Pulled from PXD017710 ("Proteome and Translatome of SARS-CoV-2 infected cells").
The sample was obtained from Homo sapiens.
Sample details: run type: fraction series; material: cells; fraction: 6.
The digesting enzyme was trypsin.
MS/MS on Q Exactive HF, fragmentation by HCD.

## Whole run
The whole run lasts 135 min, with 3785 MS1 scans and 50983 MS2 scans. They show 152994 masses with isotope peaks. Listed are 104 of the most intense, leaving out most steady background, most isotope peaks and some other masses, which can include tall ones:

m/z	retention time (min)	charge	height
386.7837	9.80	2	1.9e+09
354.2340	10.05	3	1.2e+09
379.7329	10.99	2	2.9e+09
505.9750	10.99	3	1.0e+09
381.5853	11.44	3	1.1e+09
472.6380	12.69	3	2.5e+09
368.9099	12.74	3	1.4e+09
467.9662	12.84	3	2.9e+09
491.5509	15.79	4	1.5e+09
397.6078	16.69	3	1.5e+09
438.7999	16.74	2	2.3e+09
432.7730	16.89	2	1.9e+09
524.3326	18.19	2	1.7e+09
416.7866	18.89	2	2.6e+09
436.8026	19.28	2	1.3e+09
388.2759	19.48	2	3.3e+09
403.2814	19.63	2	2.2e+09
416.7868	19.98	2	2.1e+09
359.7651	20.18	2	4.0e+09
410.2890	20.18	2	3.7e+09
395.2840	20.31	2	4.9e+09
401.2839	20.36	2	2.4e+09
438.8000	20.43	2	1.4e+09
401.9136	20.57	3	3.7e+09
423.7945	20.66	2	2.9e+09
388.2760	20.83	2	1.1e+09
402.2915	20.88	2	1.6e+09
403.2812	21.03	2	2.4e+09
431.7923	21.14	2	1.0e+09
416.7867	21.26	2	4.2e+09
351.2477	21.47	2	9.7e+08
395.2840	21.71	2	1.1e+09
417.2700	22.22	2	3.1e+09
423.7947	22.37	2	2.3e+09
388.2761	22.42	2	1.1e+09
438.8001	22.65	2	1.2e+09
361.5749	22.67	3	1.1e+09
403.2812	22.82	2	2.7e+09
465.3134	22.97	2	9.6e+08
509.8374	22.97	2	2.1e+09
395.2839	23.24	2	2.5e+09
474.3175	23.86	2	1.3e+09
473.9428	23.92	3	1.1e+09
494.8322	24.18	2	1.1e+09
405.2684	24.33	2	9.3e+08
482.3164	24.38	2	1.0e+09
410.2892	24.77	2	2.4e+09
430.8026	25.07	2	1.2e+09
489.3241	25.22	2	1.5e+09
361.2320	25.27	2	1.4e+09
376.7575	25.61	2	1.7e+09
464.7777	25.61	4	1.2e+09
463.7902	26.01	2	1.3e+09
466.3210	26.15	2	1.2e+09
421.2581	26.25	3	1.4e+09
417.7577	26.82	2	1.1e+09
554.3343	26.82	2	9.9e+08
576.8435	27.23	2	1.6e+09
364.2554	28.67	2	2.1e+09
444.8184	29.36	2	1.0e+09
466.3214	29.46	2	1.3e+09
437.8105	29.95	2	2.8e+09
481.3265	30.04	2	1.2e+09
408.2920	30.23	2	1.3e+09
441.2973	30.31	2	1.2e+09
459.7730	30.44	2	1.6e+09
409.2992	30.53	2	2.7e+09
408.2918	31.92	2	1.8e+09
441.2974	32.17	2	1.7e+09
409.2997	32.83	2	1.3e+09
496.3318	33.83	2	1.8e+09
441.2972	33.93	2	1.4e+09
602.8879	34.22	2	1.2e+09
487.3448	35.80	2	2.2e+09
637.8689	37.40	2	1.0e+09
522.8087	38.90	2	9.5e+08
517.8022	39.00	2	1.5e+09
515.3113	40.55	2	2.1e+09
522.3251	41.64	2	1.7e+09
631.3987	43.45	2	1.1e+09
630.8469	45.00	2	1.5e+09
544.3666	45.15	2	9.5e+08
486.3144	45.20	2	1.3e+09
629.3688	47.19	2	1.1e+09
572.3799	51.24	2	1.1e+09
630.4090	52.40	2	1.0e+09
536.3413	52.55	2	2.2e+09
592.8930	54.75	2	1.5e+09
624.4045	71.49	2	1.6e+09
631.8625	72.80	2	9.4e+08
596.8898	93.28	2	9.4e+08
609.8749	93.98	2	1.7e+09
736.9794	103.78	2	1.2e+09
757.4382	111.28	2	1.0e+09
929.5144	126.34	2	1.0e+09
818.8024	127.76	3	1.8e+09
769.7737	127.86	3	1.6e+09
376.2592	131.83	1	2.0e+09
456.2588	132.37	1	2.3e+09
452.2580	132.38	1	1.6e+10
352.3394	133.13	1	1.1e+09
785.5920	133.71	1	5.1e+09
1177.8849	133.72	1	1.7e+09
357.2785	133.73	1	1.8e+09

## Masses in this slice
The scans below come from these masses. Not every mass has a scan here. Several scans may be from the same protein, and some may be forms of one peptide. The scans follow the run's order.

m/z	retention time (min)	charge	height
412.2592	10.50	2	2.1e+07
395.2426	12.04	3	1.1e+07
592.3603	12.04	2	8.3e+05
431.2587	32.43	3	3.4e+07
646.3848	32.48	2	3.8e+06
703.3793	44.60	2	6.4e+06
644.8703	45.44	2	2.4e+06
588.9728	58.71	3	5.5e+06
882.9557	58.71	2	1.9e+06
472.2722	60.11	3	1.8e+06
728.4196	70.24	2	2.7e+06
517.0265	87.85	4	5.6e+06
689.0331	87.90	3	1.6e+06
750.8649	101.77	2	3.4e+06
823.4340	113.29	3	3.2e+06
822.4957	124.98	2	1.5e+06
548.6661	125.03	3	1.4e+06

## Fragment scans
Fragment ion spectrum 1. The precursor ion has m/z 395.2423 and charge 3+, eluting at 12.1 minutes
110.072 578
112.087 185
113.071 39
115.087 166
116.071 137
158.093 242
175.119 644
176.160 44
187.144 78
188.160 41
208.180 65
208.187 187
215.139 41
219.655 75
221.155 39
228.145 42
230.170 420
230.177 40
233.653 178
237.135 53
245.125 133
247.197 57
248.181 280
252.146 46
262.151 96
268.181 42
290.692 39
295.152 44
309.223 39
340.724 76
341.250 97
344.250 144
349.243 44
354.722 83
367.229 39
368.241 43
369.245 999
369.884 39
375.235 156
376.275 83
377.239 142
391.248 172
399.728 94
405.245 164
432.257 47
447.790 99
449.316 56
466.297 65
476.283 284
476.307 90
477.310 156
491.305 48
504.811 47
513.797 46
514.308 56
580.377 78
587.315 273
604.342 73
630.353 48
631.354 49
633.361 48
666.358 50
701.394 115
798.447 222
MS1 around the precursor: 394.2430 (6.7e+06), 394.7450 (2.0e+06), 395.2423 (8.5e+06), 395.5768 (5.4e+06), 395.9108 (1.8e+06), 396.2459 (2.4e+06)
Putative peptide: [+229.1629]-RPPQTLSR, 99%
Interpreted peaks: 175.119 y1, 262.151 y2, 375.235 y3, 476.283 y4, 604.342 y5, 701.394 y6, 798.447 y7, 399.728 y7^2, 580.377 b3, 290.692 b3^2, 354.722 b4^2, 405.245 b5^2, 158.093 y1-NH3, 245.125 y2-NH3, 587.315 y5-NH3, 466.297 b2-NH3, 233.653 b2-NH3^2, 112.087 imm R-NH3, 230.170 cleaved tag

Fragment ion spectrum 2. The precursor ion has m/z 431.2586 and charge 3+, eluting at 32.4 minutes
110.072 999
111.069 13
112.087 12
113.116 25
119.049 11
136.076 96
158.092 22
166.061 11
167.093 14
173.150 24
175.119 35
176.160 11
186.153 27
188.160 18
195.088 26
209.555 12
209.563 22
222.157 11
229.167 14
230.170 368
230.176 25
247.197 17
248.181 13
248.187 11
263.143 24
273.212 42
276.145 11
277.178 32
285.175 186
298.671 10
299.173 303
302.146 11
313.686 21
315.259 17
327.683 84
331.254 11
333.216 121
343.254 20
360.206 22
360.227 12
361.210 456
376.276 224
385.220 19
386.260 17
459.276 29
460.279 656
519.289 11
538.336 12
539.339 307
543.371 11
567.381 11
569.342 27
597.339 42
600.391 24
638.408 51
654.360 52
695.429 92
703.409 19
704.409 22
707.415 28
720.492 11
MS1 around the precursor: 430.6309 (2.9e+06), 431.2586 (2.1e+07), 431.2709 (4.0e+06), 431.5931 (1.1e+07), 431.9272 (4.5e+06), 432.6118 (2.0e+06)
Putative peptide: [+229.1629]-MVHGVYK[+229.1629], 99%
Interpreted peaks: 376.276 y1, 539.339 y2, 638.408 y3, 695.429 y4, 361.210 b1, 460.279 b2, 597.339 b3, 299.173 b3^2, 654.360 b4, 327.683 b4^2, 333.216 a1, 569.342 a3, 167.093 int HG-CO, 195.088 int HG, 110.072 imm H, 136.076 imm Y, 230.170 cleaved tag

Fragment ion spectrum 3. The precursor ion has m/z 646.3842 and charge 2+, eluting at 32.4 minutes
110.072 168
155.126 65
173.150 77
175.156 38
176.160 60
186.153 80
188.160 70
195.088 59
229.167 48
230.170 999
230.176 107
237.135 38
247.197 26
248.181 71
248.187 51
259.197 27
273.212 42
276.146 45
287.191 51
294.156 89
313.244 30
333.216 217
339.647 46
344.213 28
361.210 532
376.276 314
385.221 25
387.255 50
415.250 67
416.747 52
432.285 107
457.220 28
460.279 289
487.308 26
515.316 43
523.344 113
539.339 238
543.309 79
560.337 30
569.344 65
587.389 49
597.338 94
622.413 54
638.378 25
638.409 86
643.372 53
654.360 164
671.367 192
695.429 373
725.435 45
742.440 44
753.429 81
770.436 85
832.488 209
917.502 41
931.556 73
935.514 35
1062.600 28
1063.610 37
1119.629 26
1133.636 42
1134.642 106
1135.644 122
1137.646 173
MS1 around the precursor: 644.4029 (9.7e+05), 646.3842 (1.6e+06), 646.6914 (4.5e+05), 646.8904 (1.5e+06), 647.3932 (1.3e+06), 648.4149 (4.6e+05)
Same neutral mass as scan 2, in a different charge state and at about the same time. The peaks in common include that scan's b1, b2, b3, b4, y1, y2, y3 and y4.
Putative peptide: [+229.1629]-MVHGVYK[+229.1629], 99%
Interpreted peaks: 376.276 y1, 539.339 y2, 638.409 y3, 695.429 y4, 832.488 y5, 416.747 y5^2, 931.556 y6, 361.210 b1, 460.279 b2, 597.338 b3, 654.360 b4, 753.429 b5, 333.216 a1, 432.285 a2, 569.344 a3, 725.435 a5, 195.088 int HG, 237.135 int VH, 294.156 int VHG, 457.220 int HGVY, 110.072 imm H, 230.170 cleaved tag

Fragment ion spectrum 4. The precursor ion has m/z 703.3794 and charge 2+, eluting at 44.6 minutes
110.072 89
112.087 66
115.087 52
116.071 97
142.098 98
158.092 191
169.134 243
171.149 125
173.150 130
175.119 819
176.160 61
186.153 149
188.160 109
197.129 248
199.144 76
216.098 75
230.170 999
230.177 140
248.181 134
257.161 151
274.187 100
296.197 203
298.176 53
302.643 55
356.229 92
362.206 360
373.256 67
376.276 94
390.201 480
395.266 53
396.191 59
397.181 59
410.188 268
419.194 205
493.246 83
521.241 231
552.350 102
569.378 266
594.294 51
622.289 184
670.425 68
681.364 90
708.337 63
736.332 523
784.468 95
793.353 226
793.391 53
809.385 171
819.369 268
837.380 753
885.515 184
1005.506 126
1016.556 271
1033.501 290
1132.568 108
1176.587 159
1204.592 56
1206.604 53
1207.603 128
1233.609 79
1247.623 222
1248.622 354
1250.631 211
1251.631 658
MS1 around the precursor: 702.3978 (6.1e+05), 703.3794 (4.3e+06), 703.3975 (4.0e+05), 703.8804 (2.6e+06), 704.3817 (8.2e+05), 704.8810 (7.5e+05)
Putative peptide: [+229.1629]-C[+57.0215]MTNTPVVVR, 99%
Interpreted peaks: 175.119 y1, 274.187 y2, 373.256 y3, 569.378 y5, 670.425 y6, 784.468 y7, 885.515 y8, 1016.556 y9, 390.201 b1, 521.241 b2, 622.289 b3, 736.332 b4, 837.380 b5, 1033.501 b7, 1132.568 b8, 158.092 y1-NH3, 257.161 y2-NH3, 356.229 y3-NH3, 552.350 y5-NH3, 819.369 b5-H2O, 362.206 a1, 493.246 a2, 594.294 a3, 708.337 a4, 809.385 a5, 1005.506 a7, 169.134 int PV-CO, 171.149 int VV-CO, 197.129 int PV, 199.144 int VV, 216.098 int TN, 296.197 int PVV, 298.176 int TPV, 395.266 int PVVV, 112.087 imm R-NH3, 230.170 cleaved tag

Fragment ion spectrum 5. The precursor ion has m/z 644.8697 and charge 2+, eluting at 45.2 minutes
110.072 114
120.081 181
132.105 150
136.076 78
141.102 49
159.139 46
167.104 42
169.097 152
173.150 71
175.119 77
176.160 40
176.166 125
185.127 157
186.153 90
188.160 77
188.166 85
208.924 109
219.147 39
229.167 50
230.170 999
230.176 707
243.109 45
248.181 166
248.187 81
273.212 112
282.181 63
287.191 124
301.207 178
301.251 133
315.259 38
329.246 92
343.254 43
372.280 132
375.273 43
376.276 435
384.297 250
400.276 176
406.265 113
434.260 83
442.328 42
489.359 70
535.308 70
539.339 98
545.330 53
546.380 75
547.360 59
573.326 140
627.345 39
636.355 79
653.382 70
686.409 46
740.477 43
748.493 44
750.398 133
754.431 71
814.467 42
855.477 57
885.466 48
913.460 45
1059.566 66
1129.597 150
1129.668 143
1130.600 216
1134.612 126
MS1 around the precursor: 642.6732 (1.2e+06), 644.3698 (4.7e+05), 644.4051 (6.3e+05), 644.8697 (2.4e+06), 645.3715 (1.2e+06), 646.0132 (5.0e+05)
Putative peptide: [+229.1629]-GFTTNYK[+229.1629], 99%
Interpreted peaks: 376.276 y1, 539.339 y2, 653.382 y3, 754.431 y4, 855.477 y5, 287.191 b1, 434.260 b2, 535.308 b3, 636.355 b4, 750.398 b5, 913.460 b6, 406.265 a2, 885.466 a6, 120.081 imm F, 136.076 imm Y, 230.170 cleaved tag

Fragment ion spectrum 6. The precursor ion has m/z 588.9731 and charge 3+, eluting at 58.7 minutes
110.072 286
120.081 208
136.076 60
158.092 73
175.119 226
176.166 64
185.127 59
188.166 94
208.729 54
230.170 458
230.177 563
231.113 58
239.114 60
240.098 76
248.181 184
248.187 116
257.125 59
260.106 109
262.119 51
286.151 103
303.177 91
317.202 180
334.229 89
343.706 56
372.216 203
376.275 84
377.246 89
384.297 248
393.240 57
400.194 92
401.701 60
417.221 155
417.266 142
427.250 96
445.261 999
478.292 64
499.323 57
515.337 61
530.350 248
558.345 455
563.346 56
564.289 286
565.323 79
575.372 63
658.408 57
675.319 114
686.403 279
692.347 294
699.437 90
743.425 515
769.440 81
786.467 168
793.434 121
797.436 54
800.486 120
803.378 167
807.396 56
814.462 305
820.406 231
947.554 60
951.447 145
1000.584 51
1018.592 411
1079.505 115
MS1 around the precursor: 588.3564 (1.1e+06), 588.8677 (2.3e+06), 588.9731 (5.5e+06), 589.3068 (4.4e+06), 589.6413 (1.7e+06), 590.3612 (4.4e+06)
Putative peptide: [+229.1629]-SQLQGAMQQFNQR, 99%
Interpreted peaks: 175.119 y1, 303.177 y2, 417.221 y3, 564.289 y4, 692.347 y5, 820.406 y6, 951.447 y7, 1079.505 y9, 317.202 b1, 445.261 b2, 558.345 b3, 686.403 b4, 743.425 b5, 814.462 b6, 158.092 y1-NH3, 286.151 y2-NH3, 400.194 y3-NH3, 675.319 y5-NH3, 803.378 y6-NH3, 427.250 b2-H2O, 797.436 b6-NH3, 417.266 a2, 530.350 a3, 658.408 a4, 786.467 a6, 257.125 int QQ, 260.106 int MQ, 262.119 int FN, 120.081 imm F, 230.170 cleaved tag

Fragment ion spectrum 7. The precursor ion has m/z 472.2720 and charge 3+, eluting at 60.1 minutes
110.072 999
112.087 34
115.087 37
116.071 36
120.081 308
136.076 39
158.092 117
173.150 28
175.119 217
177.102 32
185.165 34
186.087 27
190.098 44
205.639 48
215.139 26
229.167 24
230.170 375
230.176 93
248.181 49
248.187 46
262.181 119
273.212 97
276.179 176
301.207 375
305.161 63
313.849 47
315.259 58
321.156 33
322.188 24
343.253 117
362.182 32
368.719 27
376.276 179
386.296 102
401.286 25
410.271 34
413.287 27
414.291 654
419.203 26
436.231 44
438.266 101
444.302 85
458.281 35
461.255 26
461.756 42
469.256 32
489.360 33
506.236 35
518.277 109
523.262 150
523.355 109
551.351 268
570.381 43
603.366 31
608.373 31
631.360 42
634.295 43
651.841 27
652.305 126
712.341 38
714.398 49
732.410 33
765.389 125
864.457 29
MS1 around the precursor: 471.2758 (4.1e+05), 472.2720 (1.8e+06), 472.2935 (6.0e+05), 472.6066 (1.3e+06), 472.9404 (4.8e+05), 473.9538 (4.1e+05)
Putative peptide: [+229.1629]-ALHVLESGGFR, 99%
Interpreted peaks: 175.119 y1, 322.188 y2, 436.231 y4, 523.262 y5, 652.305 y6, 765.389 y7, 864.457 y8, 301.207 b1, 414.291 b2, 551.351 b3, 276.179 b3^2, 158.092 y1-NH3, 305.161 y2-NH3, 362.182 y3-NH3, 419.203 y4-NH3, 506.236 y5-NH3, 634.295 y6-H2O, 273.212 a1, 386.296 a2, 523.355 a3, 110.072 imm H, 112.087 imm R-NH3, 120.081 imm F, 230.170 cleaved tag

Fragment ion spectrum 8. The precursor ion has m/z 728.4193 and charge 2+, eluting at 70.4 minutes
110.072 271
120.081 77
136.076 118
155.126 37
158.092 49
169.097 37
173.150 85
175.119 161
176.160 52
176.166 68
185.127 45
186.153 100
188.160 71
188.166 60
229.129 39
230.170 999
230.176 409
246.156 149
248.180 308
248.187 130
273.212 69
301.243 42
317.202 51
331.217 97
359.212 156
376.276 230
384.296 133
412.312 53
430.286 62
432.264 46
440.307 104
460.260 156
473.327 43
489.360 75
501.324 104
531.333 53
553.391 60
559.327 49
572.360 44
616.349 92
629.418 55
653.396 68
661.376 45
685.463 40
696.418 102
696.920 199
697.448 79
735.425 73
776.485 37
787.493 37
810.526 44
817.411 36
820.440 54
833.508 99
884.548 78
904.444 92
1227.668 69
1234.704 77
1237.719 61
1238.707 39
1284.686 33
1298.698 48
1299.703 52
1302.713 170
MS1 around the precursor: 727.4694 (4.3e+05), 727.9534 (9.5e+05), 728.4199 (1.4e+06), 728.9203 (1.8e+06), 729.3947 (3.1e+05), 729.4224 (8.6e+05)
Putative peptide: [+229.1629]-ETVGFGM[+15.9949]LK[+229.1629], 99%
Interpreted peaks: 376.276 y1, 489.360 y2, 359.212 b1, 460.260 b2, 559.327 b3, 616.349 b4, 820.440 b6, 629.418 y4-CH4SO, 776.485 y5-CH4SO, 833.508 y6-CH4SO, 331.217 a1, 432.264 a2, 531.333 a3, 696.418 precursor-CH4SO^2, 120.081 imm F, 230.170 cleaved tag

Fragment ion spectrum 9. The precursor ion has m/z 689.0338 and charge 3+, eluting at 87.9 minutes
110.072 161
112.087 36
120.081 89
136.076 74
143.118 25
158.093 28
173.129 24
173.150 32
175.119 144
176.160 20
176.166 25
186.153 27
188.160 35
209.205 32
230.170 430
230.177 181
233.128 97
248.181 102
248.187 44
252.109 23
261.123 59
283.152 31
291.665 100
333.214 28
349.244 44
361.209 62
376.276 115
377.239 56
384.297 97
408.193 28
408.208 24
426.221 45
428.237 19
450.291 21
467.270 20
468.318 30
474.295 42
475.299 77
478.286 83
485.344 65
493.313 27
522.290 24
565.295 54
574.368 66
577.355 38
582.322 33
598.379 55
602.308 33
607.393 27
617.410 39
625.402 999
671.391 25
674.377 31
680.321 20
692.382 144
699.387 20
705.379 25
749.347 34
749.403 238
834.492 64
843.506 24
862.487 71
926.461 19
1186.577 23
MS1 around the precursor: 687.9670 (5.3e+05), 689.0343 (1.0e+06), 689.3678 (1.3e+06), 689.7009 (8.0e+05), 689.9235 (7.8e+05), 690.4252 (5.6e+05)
Putative peptide: [+229.1629]-FTVDGIPYFVDHNRR, 99%
Interpreted peaks: 175.119 y1, 582.322 y4, 291.665 y4^2, 602.308 y9^2, 377.239 b1, 478.286 b2, 577.355 b3, 692.382 b4, 749.403 b5, 862.487 b6, 158.093 y1-NH3, 428.237 y3-NH3, 565.295 y4-NH3, 283.152 y4-NH3^2, 680.321 y5-NH3, 926.461 y7-NH3, 1186.577 y9-NH3, 674.377 b4-H2O, 349.244 a1, 450.291 a2, 834.492 a6, 408.193 int PYF, 408.208 int HNR, 110.072 imm H, 112.087 imm R-NH3, 120.081 imm F, 136.076 imm Y, 230.170 cleaved tag

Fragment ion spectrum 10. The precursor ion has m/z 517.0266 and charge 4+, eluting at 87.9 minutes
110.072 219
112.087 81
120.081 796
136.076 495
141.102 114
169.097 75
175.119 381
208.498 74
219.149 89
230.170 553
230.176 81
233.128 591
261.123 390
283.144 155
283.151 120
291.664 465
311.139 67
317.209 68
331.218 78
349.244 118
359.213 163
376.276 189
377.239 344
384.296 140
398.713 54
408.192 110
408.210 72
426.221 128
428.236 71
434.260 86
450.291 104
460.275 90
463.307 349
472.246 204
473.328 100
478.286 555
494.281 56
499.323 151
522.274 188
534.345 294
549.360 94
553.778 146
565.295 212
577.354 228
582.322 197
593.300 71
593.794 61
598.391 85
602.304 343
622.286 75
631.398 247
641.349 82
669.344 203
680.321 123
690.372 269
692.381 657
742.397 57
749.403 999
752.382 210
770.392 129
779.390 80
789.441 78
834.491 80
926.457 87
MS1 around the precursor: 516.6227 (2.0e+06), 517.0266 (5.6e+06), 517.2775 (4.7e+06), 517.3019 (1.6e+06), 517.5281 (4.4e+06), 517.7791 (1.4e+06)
Same neutral mass as scan 9, at another charge and at about the same time. Recurring here: scan 9's b2, b3, b4, b5, y1, y4, y4^2 and y9^2.
Putative peptide: [+229.1629]-FTVDGIPYFVDHNRR, 99%
Interpreted peaks: 175.119 y1, 331.218 y2, 582.322 y4, 291.664 y4^2, 398.713 y6^2, 472.246 y7^2, 553.778 y8^2, 602.304 y9^2, 377.239 b1, 478.286 b2, 577.354 b3, 692.381 b4, 749.403 b5, 428.236 y3-NH3, 565.295 y4-NH3, 283.151 y4-NH3^2, 680.321 y5-NH3, 779.390 y6-NH3, 926.457 y7-NH3, 593.300 y9-H2O^2, 593.794 y9-NH3^2, 460.275 b2-H2O, 349.244 a1, 450.291 a2, 549.360 a3, 233.128 int PY-CO, 261.123 int PY, 283.144 int YF-CO, 311.139 int YF, 408.192 int PYF, 408.210 int HNR, 622.286 int PYFVD, 110.072 imm H, 112.087 imm R-NH3, 120.081 imm F, 136.076 imm Y, 230.170 cleaved tag

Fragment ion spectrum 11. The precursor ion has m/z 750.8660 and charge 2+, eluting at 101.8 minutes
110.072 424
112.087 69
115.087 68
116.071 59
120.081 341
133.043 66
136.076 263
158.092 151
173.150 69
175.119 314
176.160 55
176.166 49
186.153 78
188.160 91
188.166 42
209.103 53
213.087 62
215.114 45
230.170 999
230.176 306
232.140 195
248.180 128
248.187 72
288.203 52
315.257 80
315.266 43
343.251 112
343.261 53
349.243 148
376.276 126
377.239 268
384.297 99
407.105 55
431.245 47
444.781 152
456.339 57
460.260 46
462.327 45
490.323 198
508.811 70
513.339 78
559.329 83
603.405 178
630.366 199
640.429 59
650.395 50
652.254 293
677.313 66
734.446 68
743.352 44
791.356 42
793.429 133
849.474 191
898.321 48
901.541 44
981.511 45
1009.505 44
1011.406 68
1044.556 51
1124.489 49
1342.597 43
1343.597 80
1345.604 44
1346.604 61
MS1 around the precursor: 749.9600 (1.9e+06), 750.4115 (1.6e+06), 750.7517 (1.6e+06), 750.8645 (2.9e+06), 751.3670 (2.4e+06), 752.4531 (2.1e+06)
Putative peptide: [+229.1629]-FILMDC[+57.0215]MEGR, 99%
Interpreted peaks: 175.119 y1, 232.140 y2, 652.254 y5, 898.321 y7, 1011.406 y8, 1124.489 y9, 377.239 b1, 490.323 b2, 603.405 b3, 734.446 b4, 849.474 b5, 1009.505 b6, 158.092 y1-NH3, 215.114 y2-NH3, 349.243 a1, 462.327 a2, 981.511 a6, 407.105 int MDC[+57.0215], 112.087 imm R-NH3, 120.081 imm F, 133.043 imm C(cam), 230.170 cleaved tag

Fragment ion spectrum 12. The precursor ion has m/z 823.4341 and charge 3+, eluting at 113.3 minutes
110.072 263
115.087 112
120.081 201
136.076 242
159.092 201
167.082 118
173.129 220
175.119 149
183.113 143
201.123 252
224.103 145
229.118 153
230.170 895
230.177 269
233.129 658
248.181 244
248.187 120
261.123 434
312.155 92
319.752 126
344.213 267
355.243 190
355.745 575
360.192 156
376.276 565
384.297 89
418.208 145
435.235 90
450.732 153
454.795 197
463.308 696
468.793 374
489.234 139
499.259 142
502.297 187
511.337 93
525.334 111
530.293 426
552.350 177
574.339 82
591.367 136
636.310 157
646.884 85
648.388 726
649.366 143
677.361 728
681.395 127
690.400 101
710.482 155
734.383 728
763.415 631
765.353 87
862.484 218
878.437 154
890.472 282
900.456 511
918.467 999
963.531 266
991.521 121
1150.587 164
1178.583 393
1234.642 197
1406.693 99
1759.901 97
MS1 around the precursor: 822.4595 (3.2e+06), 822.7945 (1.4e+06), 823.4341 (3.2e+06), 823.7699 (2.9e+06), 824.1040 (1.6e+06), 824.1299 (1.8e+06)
Putative peptide: [+229.1629]-NWFGPSPYVEVTVDGQSK[+229.1629], 99%
Interpreted peaks: 376.276 y1, 463.308 y2, 591.367 y3, 648.388 y4, 763.415 y5, 862.484 y6, 963.531 y7, 344.213 b1, 530.293 b2, 677.361 b3, 734.383 b4, 918.467 b6, 1178.583 b8, 1406.693 b10, 574.339 y3-NH3, 900.456 b6-H2O, 502.297 a2, 649.366 a3, 890.472 a6, 1150.587 a8, 1234.642 precursor^2, 173.129 int VT-CO, 183.113 int VT-H2O, 201.123 int VT, 229.118 int VE, 233.129 int PY-CO, 261.123 int PY, 360.192 int PYV, 489.234 int PYVE, 120.081 imm F, 136.076 imm Y, 159.092 imm W, 230.170 cleaved tag

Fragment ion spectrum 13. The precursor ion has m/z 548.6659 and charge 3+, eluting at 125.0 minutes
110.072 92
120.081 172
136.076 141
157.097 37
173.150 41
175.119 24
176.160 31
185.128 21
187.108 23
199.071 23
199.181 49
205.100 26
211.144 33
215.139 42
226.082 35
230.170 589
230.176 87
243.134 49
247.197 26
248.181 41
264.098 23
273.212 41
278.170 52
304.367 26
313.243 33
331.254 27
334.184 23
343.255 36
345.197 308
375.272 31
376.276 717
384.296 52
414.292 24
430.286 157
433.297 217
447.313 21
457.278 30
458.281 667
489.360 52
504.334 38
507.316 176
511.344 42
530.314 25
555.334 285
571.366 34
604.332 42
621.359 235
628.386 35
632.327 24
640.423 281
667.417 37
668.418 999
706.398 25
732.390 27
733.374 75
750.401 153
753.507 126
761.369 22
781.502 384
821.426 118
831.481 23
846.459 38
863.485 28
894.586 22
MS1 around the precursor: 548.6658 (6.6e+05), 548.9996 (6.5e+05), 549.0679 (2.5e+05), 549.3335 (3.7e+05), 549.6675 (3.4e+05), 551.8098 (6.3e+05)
Putative peptide: [+229.1629]-DLPLLIENMK[+229.1629], 99%
Interpreted peaks: 376.276 y1, 507.316 y2, 621.359 y3, 750.401 y4, 863.485 y5, 345.197 b1, 458.281 b2, 555.334 b3, 668.418 b4, 781.502 b5, 894.586 b6, 604.332 y3-NH3, 732.390 y4-H2O, 733.374 y4-NH3, 846.459 y5-NH3, 430.286 a2, 640.423 a4, 753.507 a5, 211.144 int LP, 215.139 int IE-CO, 243.134 int IE, 230.170 cleaved tag

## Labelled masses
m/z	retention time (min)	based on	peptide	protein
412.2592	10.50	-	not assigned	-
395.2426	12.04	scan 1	[+229.1629]-RPPQTLSR	AGR3
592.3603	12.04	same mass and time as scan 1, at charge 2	[+229.1629]-RPPQTLSR	AGR3
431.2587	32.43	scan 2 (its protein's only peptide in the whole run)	[+229.1629]-MVHGVYK[+229.1629]	NDUFB6 (rests on one peptide)
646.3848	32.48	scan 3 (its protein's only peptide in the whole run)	[+229.1629]-MVHGVYK[+229.1629]	NDUFB6 (rests on one peptide)
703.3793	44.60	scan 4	[+229.1629]-C[+57.0215]MTNTPVVVR	PYCR1
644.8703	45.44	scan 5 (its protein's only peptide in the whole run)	[+229.1629]-GFTTNYK[+229.1629]	CDK5RAP1 (rests on one peptide)
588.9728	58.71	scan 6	[+229.1629]-SQLQGAMQQFNQR	ITCH
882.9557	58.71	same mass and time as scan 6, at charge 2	[+229.1629]-SQLQGAMQQFNQR	ITCH
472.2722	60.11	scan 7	[+229.1629]-ALHVLESGGFR	PYCR1
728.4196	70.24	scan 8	[+229.1629]-ETVGFGM[+15.9949]LK[+229.1629]	LAMTOR2
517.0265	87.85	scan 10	[+229.1629]-FTVDGIPYFVDHNRR	ITCH
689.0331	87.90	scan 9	[+229.1629]-FTVDGIPYFVDHNRR	ITCH
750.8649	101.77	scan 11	[+229.1629]-FILMDC[+57.0215]MEGR	LAMTOR2
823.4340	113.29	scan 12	[+229.1629]-NWFGPSPYVEVTVDGQSK[+229.1629]	ITCH
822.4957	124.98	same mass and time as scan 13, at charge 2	[+229.1629]-DLPLLIENMK[+229.1629]	AGR3
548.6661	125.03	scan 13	[+229.1629]-DLPLLIENMK[+229.1629]	AGR3

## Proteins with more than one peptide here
- Scans 1 and 13: 2 peptides of Anterior gradient protein 3 (AGR3, Q8TD06). These scans cover residues 29-36 and 147-156 of its 166 residues.
- Scans 4 and 7: 2 peptides of Pyrroline-5-carboxylate reductase 1, mitochondrial (PYCR1, P32322). These scans cover residues 120-129 and 241-251 of its 319 residues.
- Scans 6, 9, 10 and 12: 3 peptides of E3 ubiquitin-protein ligase Itchy homolog (ITCH, Q96J02). These scans cover residues 35-52, 405-417 and 488-502 of its 903 residues.
- Scans 8 and 11: 2 peptides of Ragulator complex protein LAMTOR2 (LAMTOR2, Q9Y2Q5). These scans cover residues 71-80 and 97-105 of its 125 residues.